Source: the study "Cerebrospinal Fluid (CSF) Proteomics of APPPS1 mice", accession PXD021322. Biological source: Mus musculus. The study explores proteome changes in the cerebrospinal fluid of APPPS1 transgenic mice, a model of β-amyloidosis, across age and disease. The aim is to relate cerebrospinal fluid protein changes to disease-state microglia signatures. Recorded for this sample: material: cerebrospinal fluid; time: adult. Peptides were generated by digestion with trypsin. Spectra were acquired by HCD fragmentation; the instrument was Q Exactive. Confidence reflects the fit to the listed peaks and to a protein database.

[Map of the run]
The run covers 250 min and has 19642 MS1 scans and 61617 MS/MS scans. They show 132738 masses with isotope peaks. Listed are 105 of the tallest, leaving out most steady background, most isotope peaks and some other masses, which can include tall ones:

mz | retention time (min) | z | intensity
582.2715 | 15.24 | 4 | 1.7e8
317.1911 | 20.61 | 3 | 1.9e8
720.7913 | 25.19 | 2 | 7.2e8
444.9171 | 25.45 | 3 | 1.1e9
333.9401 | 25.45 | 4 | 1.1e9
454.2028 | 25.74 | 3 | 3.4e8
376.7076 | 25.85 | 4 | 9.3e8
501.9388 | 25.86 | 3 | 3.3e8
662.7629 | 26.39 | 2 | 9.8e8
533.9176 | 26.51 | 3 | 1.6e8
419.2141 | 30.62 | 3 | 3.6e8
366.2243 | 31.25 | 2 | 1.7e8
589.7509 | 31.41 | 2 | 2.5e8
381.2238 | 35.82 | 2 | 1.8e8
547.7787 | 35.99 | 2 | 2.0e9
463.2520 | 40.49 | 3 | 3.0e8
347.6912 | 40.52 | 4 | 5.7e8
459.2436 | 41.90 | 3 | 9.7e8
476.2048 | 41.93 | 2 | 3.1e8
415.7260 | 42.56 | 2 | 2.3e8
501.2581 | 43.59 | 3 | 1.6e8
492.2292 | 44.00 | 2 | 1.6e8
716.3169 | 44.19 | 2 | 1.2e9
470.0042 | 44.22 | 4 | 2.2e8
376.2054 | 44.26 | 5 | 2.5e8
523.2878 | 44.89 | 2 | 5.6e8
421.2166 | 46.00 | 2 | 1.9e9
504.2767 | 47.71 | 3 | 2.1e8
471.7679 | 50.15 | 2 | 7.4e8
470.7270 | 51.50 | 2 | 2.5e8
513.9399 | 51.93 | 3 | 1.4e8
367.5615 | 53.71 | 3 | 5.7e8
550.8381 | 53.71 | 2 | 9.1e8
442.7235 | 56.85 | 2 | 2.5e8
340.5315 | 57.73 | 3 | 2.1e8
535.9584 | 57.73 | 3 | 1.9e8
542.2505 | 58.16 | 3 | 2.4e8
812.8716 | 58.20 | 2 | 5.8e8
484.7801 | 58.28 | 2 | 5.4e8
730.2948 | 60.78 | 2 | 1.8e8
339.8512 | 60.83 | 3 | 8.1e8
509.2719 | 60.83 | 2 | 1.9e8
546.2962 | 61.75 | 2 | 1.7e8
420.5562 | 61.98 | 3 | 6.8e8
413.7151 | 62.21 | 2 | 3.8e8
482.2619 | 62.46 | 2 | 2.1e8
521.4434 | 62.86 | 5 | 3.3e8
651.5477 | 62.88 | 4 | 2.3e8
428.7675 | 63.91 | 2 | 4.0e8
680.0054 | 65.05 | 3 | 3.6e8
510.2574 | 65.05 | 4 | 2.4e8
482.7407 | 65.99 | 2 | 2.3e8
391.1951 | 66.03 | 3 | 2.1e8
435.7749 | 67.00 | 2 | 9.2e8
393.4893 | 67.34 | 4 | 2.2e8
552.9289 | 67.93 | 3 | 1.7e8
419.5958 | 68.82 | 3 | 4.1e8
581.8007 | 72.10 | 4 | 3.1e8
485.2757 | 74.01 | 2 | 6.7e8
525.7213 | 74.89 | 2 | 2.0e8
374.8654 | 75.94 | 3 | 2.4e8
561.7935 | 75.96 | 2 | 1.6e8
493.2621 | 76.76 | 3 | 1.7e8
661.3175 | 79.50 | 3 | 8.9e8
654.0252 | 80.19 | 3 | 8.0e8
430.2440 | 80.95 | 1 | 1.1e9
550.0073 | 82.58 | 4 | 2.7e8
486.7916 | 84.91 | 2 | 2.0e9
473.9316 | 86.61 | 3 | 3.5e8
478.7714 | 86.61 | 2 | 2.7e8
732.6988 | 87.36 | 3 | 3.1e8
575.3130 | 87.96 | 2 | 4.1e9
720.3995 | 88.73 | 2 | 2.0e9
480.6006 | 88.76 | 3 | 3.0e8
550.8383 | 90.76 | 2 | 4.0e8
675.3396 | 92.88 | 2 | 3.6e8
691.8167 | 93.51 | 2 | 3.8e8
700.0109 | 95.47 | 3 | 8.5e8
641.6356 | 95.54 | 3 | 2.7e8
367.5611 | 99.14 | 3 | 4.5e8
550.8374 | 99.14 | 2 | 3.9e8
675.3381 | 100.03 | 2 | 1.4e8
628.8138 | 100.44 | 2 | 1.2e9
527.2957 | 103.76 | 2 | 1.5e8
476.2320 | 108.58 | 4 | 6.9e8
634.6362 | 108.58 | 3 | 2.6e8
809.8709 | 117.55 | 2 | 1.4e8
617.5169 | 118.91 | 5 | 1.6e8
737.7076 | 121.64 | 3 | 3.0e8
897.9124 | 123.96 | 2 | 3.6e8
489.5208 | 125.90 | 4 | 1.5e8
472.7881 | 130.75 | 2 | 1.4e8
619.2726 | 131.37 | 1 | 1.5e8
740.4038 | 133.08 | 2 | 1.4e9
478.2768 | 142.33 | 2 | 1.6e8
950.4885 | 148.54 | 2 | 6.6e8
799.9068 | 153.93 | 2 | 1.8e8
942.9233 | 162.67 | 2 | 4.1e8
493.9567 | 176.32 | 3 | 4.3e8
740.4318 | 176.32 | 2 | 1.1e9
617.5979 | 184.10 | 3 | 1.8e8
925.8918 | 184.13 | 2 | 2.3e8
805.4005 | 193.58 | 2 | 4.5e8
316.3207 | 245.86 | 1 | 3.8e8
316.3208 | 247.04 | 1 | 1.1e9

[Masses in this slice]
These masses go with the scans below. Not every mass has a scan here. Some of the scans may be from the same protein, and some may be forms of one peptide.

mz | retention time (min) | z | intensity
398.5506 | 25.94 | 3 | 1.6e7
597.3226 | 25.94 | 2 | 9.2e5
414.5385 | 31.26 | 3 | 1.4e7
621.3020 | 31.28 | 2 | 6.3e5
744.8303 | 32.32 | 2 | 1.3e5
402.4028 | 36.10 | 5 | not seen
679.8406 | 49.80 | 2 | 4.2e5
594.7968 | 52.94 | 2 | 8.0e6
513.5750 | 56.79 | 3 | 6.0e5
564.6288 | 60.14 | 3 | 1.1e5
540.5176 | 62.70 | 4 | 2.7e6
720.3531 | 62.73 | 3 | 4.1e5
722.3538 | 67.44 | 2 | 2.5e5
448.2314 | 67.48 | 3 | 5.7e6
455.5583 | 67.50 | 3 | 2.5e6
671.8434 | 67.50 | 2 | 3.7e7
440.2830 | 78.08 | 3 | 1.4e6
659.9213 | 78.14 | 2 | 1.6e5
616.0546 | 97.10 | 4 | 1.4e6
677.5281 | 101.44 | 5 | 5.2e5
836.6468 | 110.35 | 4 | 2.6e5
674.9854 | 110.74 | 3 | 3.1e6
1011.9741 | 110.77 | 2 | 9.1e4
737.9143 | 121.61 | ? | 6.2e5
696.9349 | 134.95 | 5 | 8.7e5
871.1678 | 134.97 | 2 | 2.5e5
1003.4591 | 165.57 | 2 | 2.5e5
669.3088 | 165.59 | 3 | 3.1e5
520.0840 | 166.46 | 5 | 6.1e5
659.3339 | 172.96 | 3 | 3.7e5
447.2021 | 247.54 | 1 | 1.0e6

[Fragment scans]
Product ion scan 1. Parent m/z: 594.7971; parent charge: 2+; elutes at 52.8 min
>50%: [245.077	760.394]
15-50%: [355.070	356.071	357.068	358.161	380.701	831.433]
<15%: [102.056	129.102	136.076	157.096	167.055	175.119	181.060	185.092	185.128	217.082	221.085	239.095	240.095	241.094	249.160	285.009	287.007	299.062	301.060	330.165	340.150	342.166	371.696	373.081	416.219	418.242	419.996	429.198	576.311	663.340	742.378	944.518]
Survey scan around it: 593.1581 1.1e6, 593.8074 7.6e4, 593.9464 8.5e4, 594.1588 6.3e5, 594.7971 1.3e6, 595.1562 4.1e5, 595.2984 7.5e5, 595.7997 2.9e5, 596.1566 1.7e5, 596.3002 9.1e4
Top candidate: DELAPSGTGVSR
Estimated probability: 99%
Protein: Amyloid beta precursor like protein 1 (Aplp1, Q03157)
Annotated peaks:
760.394	y8
245.077	b2
358.161	b3
380.701	y8(2+)
831.433	y9
217.082	a2
429.198	b4
663.340	y7
330.165	a3
576.311	y6
129.102	internal-GV-28
944.518	y10
416.219	y9(2+)
742.378	y8-18
175.119	y1
185.128	internal-LA
340.150	b3-18
418.242	y4
185.092	internal-PS
371.696	y8-18(2+)
157.096	internal-GV
102.056	Imm-E

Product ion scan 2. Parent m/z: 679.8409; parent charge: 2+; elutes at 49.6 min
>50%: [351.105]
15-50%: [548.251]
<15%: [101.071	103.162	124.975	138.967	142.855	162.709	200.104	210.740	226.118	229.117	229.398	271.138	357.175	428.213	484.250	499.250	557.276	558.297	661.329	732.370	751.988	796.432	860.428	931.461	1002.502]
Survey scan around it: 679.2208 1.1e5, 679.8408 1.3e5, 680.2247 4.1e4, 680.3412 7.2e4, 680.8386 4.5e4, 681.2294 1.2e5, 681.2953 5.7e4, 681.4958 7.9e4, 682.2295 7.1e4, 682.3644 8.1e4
Top candidate: VEQAAQAIPM(ox)ER
Estimated probability: 99%
Protein: Amyloid beta precursor like protein 1 (Aplp1, Q03157)
Annotated peaks:
548.251	y4
860.428	y7
732.370	y6
484.250	y4-64
931.461	y8
101.071	Imm-Q
357.175	b3
661.329	y5
796.432	y7-64
271.138	internal-QAA
428.213	b4
557.276	y10-17(2+)
1002.502	y9
499.250	b5
229.117	b2

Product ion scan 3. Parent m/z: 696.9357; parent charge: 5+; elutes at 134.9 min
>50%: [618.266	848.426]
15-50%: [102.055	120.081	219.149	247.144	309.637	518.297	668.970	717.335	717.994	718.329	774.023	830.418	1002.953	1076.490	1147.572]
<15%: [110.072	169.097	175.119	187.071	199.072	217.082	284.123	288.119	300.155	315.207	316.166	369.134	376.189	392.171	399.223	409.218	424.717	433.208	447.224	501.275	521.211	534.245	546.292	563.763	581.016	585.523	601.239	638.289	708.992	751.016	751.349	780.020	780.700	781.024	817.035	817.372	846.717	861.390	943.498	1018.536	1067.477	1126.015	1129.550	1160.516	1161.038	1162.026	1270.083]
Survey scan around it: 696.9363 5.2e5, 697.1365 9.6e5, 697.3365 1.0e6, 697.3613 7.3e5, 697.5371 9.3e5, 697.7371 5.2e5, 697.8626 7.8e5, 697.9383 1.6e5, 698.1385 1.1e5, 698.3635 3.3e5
Top candidate: C(cam)AHPHHEVVPFHC(cam)LPGEFVSEALLVPEGC(cam)R
Estimated probability: 90%
Protein: Amyloid beta precursor like protein 1 (Aplp1, Q03157)
Annotated peaks:
618.266	y5
120.081	Imm-F
718.329	b18(3+) iso1
219.149	internal-FV-28
717.335	y6
309.637	y5(2+)
717.994	b18(3+)
247.144	internal-FV
1002.953	b17(2+)
1076.490	b18(2+)
102.055	Imm-E
830.418	y7
668.970	b17(3+)
217.082	internal-SE
392.171	y3
433.208	internal-GEFV
861.390	b14(2+)
534.245	b9(2+)
288.119	internal-SEA
1126.015	b19(2+)
751.349	b19(3+) iso1
199.072	internal-SE-18
521.211	y4
110.072	Imm-H
175.119	y1
751.016	b19(3+)
376.189	internal-EFV
943.498	y8
369.134	b3
780.020	b20(3+)
1067.477	b9
846.717	b22(3+)
601.239	y5-17
284.123	internal-PGE
187.071	internal-GE

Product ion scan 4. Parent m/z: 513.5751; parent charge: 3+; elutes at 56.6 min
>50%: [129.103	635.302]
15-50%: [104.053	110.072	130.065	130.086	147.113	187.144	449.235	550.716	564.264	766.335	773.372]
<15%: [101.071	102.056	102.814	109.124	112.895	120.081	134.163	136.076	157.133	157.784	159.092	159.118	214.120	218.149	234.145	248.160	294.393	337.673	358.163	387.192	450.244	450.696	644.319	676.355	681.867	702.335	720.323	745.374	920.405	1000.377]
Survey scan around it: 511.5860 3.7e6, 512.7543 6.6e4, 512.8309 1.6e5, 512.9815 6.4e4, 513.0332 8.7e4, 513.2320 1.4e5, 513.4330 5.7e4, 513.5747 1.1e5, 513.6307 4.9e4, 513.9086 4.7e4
Top candidate: VMREWAMADSQSK
Estimated probability: 99%
Protein: Amyloid beta precursor like protein 1 (Aplp1, Q03157)
Annotated peaks:
129.103	y1-18
635.302	y6
104.053	Imm-M
147.113	y1
773.372	b6
130.086	y1-17
766.335	y7
449.235	y4
564.264	y5
159.092	Imm-W
234.145	y2
720.323	y12(2+)
101.071	Imm-Q
102.056	Imm-E
702.335	b5
387.192	b6(2+)

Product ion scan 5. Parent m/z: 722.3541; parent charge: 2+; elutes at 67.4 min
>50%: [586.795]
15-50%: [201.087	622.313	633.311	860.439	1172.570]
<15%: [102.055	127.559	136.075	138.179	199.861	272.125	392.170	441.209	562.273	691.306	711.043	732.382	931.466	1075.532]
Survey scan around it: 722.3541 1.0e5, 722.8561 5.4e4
Top candidate: AEAPGSAQVAGLC(cam)GR
Estimated probability: 99%
Protein: Amyloid beta precursor like protein 1 (Aplp1, Q03157)
Annotated peaks:
586.795	y12(2+)
201.087	b2
622.313	y13(2+)
633.311	y6
1172.570	y12
860.439	y8
562.273	y5
732.382	y7
392.170	y3
931.466	y9
1075.532	y11
272.125	b3
441.209	internal-PGSAQ
102.055	Imm-E

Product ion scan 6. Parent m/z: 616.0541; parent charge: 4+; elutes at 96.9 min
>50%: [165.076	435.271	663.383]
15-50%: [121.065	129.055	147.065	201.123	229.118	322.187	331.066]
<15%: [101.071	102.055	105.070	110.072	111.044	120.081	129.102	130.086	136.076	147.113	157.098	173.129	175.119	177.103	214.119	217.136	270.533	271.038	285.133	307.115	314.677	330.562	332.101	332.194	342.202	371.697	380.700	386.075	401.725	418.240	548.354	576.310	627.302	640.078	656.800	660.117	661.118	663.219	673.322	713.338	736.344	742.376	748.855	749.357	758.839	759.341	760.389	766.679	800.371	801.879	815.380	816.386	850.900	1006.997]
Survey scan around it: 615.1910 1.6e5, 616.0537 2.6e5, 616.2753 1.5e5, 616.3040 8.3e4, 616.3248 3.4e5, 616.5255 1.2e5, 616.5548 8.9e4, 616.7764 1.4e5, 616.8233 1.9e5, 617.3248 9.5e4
Top candidate: GFPFHSSDIQRDELAPSGTGVSR selected as M+1
Estimated probability: 85%
Protein: Amyloid beta precursor like protein 1 (Aplp1, Q03157)
Annotated peaks:
380.700	y8(2+)
120.081	Imm-F
177.103	a2
576.310	y6
110.072	Imm-H
850.900	b15(2+)
175.119	y1
418.240	y4
760.389	y8
815.380	b14(2+)
759.341	b13(2+) iso1
742.376	y8-18
673.322	b6
758.839	b13(2+)
371.697	y8-18(2+)
102.055	Imm-E
101.071	Imm-Q

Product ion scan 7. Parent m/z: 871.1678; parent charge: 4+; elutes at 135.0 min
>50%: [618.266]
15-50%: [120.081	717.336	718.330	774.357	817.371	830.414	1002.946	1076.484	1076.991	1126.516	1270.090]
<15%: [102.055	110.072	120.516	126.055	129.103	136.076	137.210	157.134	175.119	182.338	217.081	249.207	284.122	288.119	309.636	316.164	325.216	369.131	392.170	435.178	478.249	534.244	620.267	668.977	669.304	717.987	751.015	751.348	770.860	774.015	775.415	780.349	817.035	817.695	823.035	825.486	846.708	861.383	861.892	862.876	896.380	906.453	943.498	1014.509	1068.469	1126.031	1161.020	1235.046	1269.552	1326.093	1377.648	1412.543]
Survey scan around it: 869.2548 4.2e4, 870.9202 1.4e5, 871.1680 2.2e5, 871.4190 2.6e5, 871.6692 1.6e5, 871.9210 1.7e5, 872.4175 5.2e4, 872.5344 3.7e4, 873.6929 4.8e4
Top candidate: C(cam)AHPHHEVVPFHC(cam)LPGEFVSEALLVPEGC(cam)R selected as M+1
Estimated probability: 90%
Protein: Amyloid beta precursor like protein 1 (Aplp1, Q03157)
Annotated peaks:
618.266	y5
717.336	y6
1076.991	y19-17(2+)
830.414	y7
120.081	Imm-F
1076.484	b18(2+)
1002.946	b17(2+)
1126.031	b19(2+)
1269.552	b22(2+)
943.498	y8
717.987	b18(3+)
217.081	internal-SE
751.348	b19(3+) iso1
288.119	internal-SEA
309.636	y5(2+)
534.244	b9(2+)
1326.093	b23(2+)
392.170	y3
846.708	b22(3+)
861.892	b14(2+) iso1
861.383	b14(2+)
823.035	b21(3+)
110.072	Imm-H
102.055	Imm-E
175.119	y1
751.015	b19(3+)
668.977	b17(3+)
369.131	b3
284.122	internal-PGE
435.178	b7(2+)

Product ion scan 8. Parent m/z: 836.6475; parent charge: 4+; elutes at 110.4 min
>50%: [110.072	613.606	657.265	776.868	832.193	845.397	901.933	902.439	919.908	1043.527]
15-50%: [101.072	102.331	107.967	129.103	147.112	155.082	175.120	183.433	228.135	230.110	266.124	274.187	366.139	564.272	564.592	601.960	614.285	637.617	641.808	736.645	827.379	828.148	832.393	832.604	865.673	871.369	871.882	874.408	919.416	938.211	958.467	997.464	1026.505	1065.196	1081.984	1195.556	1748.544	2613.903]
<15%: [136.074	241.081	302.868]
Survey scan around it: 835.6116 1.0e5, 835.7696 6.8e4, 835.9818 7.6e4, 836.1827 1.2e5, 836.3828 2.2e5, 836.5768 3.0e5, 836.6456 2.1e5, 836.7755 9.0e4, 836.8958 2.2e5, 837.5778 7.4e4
Top candidate: HQEAQEAC(cam)SSQGLILHGSGMLLPC(cam)GSDRFR selected as M+2
Estimated probability: 90%
Protein: Amyloid beta precursor like protein 1 (Aplp1, Q03157)
Annotated peaks:
776.868	y14(2+)
110.072	Imm-H
902.439	y16(2+) iso1
845.397	y15(2+)
657.265	b12(2+)
1043.527	y19(2+)
901.933	y16(2+)
266.124	b2
958.467	y17(2+)
175.120	y1
101.072	Imm-Q

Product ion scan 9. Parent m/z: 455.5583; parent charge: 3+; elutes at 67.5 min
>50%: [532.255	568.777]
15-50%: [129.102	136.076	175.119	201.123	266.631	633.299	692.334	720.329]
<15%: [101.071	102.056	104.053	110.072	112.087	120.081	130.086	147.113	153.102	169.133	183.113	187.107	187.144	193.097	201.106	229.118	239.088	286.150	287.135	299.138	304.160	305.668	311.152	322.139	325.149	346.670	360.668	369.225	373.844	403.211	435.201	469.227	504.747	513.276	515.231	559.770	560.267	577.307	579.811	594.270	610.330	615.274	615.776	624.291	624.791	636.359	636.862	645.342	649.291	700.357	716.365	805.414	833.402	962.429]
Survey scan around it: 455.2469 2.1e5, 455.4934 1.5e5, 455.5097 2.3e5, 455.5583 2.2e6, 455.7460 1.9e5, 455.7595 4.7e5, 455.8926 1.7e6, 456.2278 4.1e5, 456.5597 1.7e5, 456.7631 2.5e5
Top candidate: unknown

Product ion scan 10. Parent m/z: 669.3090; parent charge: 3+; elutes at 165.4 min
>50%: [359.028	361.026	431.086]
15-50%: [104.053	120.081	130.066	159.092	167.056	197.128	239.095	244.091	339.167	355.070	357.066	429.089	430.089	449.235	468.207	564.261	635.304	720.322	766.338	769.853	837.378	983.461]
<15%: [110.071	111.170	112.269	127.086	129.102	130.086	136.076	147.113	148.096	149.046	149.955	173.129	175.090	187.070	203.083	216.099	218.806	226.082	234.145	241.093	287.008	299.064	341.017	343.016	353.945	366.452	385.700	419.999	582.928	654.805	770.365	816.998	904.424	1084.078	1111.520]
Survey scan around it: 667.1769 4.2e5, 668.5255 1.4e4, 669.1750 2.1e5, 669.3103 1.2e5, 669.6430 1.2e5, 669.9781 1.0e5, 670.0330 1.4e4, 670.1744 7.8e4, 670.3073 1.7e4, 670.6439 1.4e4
Against scan 4, this peptide measures about 467.20 Da heavier. Shared peaks include that scan's y1, y2, y4, y5, y6, y7 and y12(2+).
Top candidate: (pyro)-QINEVMREWAMADSQSK
Estimated probability: 99%
Protein: Amyloid beta precursor like protein 1 (Aplp1, Q03157)
Annotated peaks:
159.092	Imm-W
635.304	y6
766.338	y7
720.322	y12(2+)
339.167	b3
468.207	b4
564.261	y5
837.378	y8
983.461	b8
197.128	a2
449.235	y4
104.053	Imm-M
769.853	y13(2+)
147.113	y1
129.102	y1-18
234.145	y2
654.805	y11(2+)
130.086	y1-17

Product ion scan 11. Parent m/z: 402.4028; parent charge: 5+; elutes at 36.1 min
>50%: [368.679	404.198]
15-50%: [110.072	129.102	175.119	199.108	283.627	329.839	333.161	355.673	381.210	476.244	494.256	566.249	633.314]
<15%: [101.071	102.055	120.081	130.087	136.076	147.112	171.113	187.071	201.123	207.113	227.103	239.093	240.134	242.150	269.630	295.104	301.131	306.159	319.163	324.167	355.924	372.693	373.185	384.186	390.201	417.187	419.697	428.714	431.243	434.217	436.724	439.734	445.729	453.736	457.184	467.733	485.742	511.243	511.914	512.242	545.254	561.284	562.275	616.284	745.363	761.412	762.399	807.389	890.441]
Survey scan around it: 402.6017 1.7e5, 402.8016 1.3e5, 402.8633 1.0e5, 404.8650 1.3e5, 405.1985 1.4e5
Top candidate: HYQHVAAVDPEKAQQMR
Estimated probability: 99%
Protein: Amyloid beta precursor like protein 1 (Aplp1, Q03157)
Annotated peaks:
404.198	b7(2+)
368.679	b6(2+)
110.072	Imm-H
333.161	b5(2+)
494.256	y8(2+)
329.839	y8(3+)
633.314	y5
566.249	b4
283.627	b4(2+)
381.210	y6(2+)
175.119	y1
199.108	internal-PE-28
306.159	y2
761.412	y6
436.724	y7-18(2+)
562.275	y4
485.742	y8-17(2+)
434.217	y3
136.076	Imm-Y
102.055	Imm-E
511.243	b9(2+)
227.103	internal-PE
616.284	y5-17
445.729	y7(2+)
807.389	b7
101.071	Imm-Q
301.131	b2
171.113	internal-VA
453.736	b8(2+)
545.254	y4-17
242.150	internal-VAA
372.693	y6-17(2+)
417.187	y3-17

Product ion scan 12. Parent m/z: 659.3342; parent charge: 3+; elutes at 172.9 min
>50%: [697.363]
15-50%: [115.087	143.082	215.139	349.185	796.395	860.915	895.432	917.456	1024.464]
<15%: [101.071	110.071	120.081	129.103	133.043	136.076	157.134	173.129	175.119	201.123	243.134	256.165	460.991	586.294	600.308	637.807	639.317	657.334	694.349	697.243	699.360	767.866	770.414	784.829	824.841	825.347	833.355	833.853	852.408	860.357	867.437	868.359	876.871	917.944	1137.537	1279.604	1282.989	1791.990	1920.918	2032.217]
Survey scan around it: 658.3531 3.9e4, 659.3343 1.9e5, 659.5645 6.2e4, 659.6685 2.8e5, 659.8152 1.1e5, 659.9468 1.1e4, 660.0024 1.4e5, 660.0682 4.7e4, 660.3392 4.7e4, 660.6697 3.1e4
Top candidate: AALEGFLAALQGDPPQAER with a sodium ion in place of a proton (+21.982 Da); the site is not settled
Estimated probability: 40%
Protein: Amyloid beta precursor like protein 1 (Aplp1, Q03157), if the peptide is right
Annotated peaks:
697.363	y6
796.395	y15(2+)
860.915	y16(2+)
349.185	y6(2+)
143.082	b2
917.456	y17(2+)
115.087	a2
215.139	internal-LE-28
243.134	internal-LE
256.165	b3
637.807	y12(2+)
120.081	Imm-F
600.308	y5
175.119	y1
101.071	Imm-Q
694.349	y13(2+)
852.408	y16-17(2+)

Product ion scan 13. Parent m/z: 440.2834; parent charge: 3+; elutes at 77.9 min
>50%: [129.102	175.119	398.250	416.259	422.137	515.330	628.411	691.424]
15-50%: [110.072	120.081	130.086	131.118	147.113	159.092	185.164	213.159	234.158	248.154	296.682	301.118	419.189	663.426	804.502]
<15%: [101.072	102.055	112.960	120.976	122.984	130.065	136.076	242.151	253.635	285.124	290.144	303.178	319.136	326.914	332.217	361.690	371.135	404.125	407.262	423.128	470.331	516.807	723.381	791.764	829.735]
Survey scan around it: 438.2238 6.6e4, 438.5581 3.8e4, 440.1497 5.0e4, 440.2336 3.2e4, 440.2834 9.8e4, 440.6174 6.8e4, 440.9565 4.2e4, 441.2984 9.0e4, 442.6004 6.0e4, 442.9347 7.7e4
Top candidate: LRQPPVIVLQR
Estimated probability: 99%
Protein: Serine protease HTRA1 (Htra1, Q9R118)
Annotated peaks:
416.259	y3
515.330	y4
691.424	b6
628.411	y5
175.119	y1
398.250	b3
185.164	internal-VI-28
663.426	a6
804.502	b7
296.682	b5(2+)
248.154	b4(2+)
213.159	internal-VI
242.151	internal-LQ
407.262	internal-PPVI
303.178	y2
101.072	Imm-Q
516.807	y9-17(2+)

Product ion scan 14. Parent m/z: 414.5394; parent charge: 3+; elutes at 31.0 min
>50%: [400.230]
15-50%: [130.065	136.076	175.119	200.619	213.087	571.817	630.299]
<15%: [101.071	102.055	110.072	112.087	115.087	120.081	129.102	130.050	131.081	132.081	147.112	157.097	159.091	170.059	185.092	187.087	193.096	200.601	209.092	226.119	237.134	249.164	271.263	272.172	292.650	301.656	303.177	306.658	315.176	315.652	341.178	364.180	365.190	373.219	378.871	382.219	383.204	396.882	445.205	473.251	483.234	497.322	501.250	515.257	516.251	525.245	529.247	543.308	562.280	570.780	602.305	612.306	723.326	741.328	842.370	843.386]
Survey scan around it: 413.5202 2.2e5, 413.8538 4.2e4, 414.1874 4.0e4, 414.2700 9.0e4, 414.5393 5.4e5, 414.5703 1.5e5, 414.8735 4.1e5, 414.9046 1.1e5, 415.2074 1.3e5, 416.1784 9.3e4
Top candidate: TGRWEPDPQR
Estimated probability: 99%
Protein: Amyloid beta precursor like protein 1 (Aplp1, Q03157)
Annotated peaks:
400.230	y3
630.299	b5
213.087	internal-PD
200.619	y3(2+)
175.119	y1
612.306	y5
159.091	Imm-W
602.305	a5
306.658	y5(2+)
315.176	b3
303.177	y2
515.257	y4
315.652	b5(2+)
102.055	Imm-E
383.204	y3-17
112.087	Imm-R-17
185.092	internal-PD-28
226.119	internal-PQ
101.071	Imm-Q
364.180	b6(2+)
529.247	internal-GRWE
382.219	y3-18
570.780	y9(2+)
525.245	b9-18(2+)
131.081	a2

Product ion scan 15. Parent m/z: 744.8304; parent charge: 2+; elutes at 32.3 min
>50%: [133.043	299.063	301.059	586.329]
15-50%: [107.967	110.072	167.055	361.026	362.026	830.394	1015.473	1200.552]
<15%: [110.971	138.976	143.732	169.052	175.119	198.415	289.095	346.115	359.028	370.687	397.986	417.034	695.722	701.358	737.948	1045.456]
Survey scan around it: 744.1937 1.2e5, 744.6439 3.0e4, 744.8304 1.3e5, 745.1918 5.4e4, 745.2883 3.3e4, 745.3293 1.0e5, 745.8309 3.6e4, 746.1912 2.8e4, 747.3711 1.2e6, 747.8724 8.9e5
Top candidate: GAC(cam)GQGQEDPNSLR
Estimated probability: 99%
Protein: Serine protease HTRA1 (Htra1, Q9R118)
Annotated peaks:
586.329	y5
133.043	Imm-C(cam)
1015.473	y9
830.394	y7
1200.552	y11
701.358	y6
175.119	y1
346.115	b4
289.095	b3

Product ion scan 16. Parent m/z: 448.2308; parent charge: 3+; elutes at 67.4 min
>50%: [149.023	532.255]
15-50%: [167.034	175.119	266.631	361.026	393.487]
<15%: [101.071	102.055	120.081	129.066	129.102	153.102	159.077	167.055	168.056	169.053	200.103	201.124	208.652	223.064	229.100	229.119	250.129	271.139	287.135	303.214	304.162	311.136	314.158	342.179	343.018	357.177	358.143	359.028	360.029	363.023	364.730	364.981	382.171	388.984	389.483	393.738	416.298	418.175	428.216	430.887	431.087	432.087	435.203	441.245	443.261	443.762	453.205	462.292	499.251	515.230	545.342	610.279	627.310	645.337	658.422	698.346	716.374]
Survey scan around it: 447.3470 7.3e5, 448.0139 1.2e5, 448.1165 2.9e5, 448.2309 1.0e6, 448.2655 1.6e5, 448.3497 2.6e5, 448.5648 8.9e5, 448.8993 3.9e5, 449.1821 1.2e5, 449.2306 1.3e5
Against scan 2, the neutral mass is about 16.00 Da lighter. Shared peaks include that scan's b2, b3, b4 and b5. Shifted by that mass: scan 2's y4 to 532.255, y5 to 645.337, y6 to 716.374.
Top candidate: VEQAAQAIPMER
Estimated probability: 99%
Protein: Amyloid beta precursor like protein 1 (Aplp1, Q03157)
Annotated peaks:
532.255	y4
175.119	y1
266.631	y4(2+)
499.251	b5
101.071	Imm-Q
698.346	b7
627.310	b6
435.203	y3
428.216	b4
271.139	internal-QAA
515.230	y4-17
200.103	internal-QA
357.177	b3
229.119	b2
102.055	Imm-E
716.374	y6
229.100	internal-PM
645.337	y5
342.179	internal-AAQA
201.124	a2
287.135	y2-17
610.279	b6-17
358.143	internal-PME
304.162	y2
418.175	y3-17

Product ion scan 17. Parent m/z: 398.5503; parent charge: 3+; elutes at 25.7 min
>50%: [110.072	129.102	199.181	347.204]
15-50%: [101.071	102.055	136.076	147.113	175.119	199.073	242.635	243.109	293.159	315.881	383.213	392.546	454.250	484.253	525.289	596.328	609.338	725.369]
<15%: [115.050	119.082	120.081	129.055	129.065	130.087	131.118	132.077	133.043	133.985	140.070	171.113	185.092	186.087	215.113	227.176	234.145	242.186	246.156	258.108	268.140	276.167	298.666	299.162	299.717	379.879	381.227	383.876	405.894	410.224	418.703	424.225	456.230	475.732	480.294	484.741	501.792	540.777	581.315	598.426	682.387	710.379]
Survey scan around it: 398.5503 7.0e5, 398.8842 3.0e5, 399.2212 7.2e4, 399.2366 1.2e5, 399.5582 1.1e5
Top candidate: (pyro)-QRLVETHATR
Estimated probability: 95%
Protein: Amyloid beta precursor like protein 1 (Aplp1, Q03157)
Annotated peaks:
110.072	Imm-H
347.204	y3
242.635	y4(2+)
101.071	Imm-Q
175.119	y1
609.338	b5
293.159	y5(2+)
392.546	parent-18(3+)
102.055	Imm-E
480.294	b4
710.379	b6
424.225	b7(2+)
268.140	b2
276.167	y2
682.387	a6
381.227	b3
Probably mixed in: ILGGQEAAAHAR (3+), giving b2 227.176, y2 246.156, y3 383.213, y4 454.250, y5 525.289, y6 596.328, y7 725.369

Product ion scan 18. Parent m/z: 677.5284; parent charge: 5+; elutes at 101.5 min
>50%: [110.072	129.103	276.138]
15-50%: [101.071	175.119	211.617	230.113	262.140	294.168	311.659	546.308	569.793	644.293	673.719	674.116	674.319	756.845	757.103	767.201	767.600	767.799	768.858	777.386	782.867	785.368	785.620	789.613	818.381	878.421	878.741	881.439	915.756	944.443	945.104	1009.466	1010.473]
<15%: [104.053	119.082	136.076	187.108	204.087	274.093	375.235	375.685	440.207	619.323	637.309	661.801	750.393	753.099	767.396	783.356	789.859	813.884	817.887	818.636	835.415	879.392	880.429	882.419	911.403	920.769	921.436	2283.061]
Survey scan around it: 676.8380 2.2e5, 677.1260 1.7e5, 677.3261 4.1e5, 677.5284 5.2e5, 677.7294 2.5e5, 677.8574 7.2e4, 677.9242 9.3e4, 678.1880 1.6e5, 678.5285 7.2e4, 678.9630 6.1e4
Top candidate: RHQEAQEACSSQGLILHGSGMLLPCGSDRFR
Estimated probability: 60%
Protein: Amyloid beta precursor like protein 1 (Aplp1, Q03157), if the peptide is right
Annotated peaks:
110.072	Imm-H
276.138	b4(2+)
311.659	b5(2+)
674.116	parent-17(5+)
211.617	b3(2+)
294.168	b2
101.071	Imm-Q
674.319	parent-17(5+) iso1
175.119	y1
878.741	y25(3+)
945.104	y27(3+)
879.392	b7
375.685	b6(2+)
104.053	Imm-M
921.436	y26(3+)
440.207	b7(2+)

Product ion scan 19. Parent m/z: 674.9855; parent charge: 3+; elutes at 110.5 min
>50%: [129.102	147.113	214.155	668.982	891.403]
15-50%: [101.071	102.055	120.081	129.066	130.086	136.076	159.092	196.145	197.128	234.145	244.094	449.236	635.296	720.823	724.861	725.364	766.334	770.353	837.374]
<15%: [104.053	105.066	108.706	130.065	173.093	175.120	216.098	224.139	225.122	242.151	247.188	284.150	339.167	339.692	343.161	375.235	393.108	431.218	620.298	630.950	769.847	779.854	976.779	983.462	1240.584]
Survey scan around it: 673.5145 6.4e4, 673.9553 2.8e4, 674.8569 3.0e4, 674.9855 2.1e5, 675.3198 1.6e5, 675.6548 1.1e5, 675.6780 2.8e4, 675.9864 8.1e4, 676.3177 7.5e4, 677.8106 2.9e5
Compared with scan 10, this peptide measures about 17.03 Da heavier. Recurring here: scan 10's y1, y2, y4, y6, y7, y8 and y13(2+).
Top candidate: QINEVMREWAMADSQSK
Estimated probability: 99%
Protein: Amyloid beta precursor like protein 1 (Aplp1, Q03157)
Annotated peaks:
129.102	y1-18
891.403	y15(2+)
214.155	a2
668.982	parent-18(3+)
147.113	y1
159.092	Imm-W
635.296	y6
449.236	y4
234.145	y2
766.334	y7
102.055	Imm-E
130.086	y1-17
101.071	a1
244.094	internal-NE
837.374	y8
216.098	internal-SQ
104.053	Imm-M
242.151	b2
620.298	b10-18(2+)
769.847	y13(2+)
339.167	b3-17
983.462	b8-17
1240.584	b10-17
224.139	b2-18
225.122	y4(2+)
173.093	y3-17(2+)
343.161	internal-NEV
431.218	y4-18

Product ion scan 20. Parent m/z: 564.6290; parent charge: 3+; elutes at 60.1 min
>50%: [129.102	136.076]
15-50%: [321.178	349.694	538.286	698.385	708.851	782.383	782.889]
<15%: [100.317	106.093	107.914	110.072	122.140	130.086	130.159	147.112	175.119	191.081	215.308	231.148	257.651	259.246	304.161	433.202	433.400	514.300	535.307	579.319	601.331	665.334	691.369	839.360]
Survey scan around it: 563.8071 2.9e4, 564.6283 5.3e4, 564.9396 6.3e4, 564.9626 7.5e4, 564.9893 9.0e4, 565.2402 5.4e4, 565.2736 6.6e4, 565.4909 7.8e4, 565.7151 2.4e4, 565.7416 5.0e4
Top candidate: KFSGDVVLAARDEER
Estimated probability: 99%
Protein: Carbonyl reductase [NADPH] 1 (Cbr1, P48758)
Annotated peaks:
708.851	y13(2+)
782.889	y14(2+) iso1
782.383	y14(2+)
175.119	y1
665.334	y12(2+)
579.319	y10(2+)
433.202	y3
304.161	y2

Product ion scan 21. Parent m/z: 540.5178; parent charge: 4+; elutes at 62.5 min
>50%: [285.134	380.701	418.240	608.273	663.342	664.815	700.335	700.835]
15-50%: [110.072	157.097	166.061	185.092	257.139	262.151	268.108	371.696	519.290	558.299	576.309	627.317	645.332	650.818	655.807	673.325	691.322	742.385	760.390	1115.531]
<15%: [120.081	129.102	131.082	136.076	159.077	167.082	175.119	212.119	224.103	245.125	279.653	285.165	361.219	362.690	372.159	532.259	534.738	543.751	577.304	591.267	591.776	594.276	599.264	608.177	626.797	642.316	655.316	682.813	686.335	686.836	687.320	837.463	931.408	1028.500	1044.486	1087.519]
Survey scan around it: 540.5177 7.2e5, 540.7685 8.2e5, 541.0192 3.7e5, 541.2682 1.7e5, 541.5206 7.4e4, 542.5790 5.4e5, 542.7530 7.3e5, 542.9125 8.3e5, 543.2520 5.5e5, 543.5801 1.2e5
Relative to scan 1, this peptide measures about 970.46 Da heavier. Recurring here: scan 1's y1, y4, y6, y7, y8 and y8(2+).
Top candidate: FHSSDIQRDELAPSGTGVSR
Estimated probability: 99%
Protein: Amyloid beta precursor like protein 1 (Aplp1, Q03157)
Annotated peaks:
285.134	b2
608.273	b10(2+)
418.240	y4
664.815	b11(2+)
700.835	b12(2+) iso1
380.701	y8(2+)
663.342	y7
700.335	b12(2+)
576.309	y6
742.385	y8-18
645.332	y7-18
760.390	y8
110.072	Imm-H
371.696	y8-18(2+)
519.290	y5
262.151	y2
257.139	a2
185.092	internal-PS
655.807	b11-18(2+)
691.322	b12-18(2+)
558.299	y6-18
157.097	internal-GV
599.264	b10-18(2+)
129.102	internal-GV-28
361.219	y3
175.119	y1
279.653	y6-18(2+)
120.081	Imm-F
543.751	b9(2+)
245.125	y2-17
167.082	internal-PS-18
131.082	internal-GT-28
285.165	internal-QR
159.077	internal-GT

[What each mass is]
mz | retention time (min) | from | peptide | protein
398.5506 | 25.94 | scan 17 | (pyro)-QRLVETHATR | Aplp1
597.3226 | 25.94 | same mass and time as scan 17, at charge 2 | (pyro)-QRLVETHATR | Aplp1
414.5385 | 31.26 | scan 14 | TGRWEPDPQR | Aplp1
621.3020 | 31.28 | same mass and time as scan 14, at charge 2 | TGRWEPDPQR | Aplp1
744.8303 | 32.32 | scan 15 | GAC(cam)GQGQEDPNSLR | Htra1
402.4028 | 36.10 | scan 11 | HYQHVAAVDPEKAQQMR | Aplp1
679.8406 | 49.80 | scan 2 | VEQAAQAIPM(ox)ER | Aplp1
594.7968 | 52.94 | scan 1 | DELAPSGTGVSR | Aplp1
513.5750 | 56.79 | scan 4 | VMREWAMADSQSK | Aplp1
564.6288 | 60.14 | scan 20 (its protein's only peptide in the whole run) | KFSGDVVLAARDEER | Cbr1 (rests on one peptide)
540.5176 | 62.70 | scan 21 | FHSSDIQRDELAPSGTGVSR | Aplp1
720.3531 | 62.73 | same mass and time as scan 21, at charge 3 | FHSSDIQRDELAPSGTGVSR | Aplp1
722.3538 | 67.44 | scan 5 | AEAPGSAQVAGLC(cam)GR | Aplp1
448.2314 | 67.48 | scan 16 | VEQAAQAIPMER | Aplp1
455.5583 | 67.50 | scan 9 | unassigned | -
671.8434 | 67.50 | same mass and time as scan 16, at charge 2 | VEQAAQAIPMER | Aplp1
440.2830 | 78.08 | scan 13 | LRQPPVIVLQR | Htra1
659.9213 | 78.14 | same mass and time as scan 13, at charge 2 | LRQPPVIVLQR | Htra1
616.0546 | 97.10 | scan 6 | GFPFHSSDIQRDELAPSGTGVSR selected as M+1 | Aplp1
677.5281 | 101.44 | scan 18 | RHQEAQEACSSQGLILHGSGMLLPCGSDRFR (uncertain) | Aplp1, if the peptide is right
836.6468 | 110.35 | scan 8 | HQEAQEAC(cam)SSQGLILHGSGMLLPC(cam)GSDRFR selected as M+2 | Aplp1
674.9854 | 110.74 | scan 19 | QINEVMREWAMADSQSK | Aplp1
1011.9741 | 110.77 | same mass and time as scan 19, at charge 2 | QINEVMREWAMADSQSK | Aplp1
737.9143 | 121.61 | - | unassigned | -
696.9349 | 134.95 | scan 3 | C(cam)AHPHHEVVPFHC(cam)LPGEFVSEALLVPEGC(cam)R | Aplp1
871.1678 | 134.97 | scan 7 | C(cam)AHPHHEVVPFHC(cam)LPGEFVSEALLVPEGC(cam)R selected as M+1 | Aplp1
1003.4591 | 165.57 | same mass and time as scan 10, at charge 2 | (pyro)-QINEVMREWAMADSQSK | Aplp1
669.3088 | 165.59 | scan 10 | (pyro)-QINEVMREWAMADSQSK | Aplp1
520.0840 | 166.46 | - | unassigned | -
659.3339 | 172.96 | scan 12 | AALEGFLAALQGDPPQAER + a sodium ion in place of a proton (+21.982 Da) (site open) (only a guess) | Aplp1, if the peptide is right
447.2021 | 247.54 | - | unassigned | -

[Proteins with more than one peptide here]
- Scans 1, 2, 3, 4, 5, 6, 7, 8, 10, 11, 14, 16, 17, 19 and 21: 12 peptides of Amyloid beta precursor like protein 1 (Aplp1, Q03157). These scans cover residues 48-62, 71-80, 107-118, 128-157, 174-203, 328-344, 374-383, 434-450 and 561-583 of its 654 residues. Scans 12 and 18 may belong here too.
- Scans 13 and 15: 2 peptides of Serine protease HTRA1 (Htra1, Q9R118). These scans cover residues 142-166 of its 480 residues.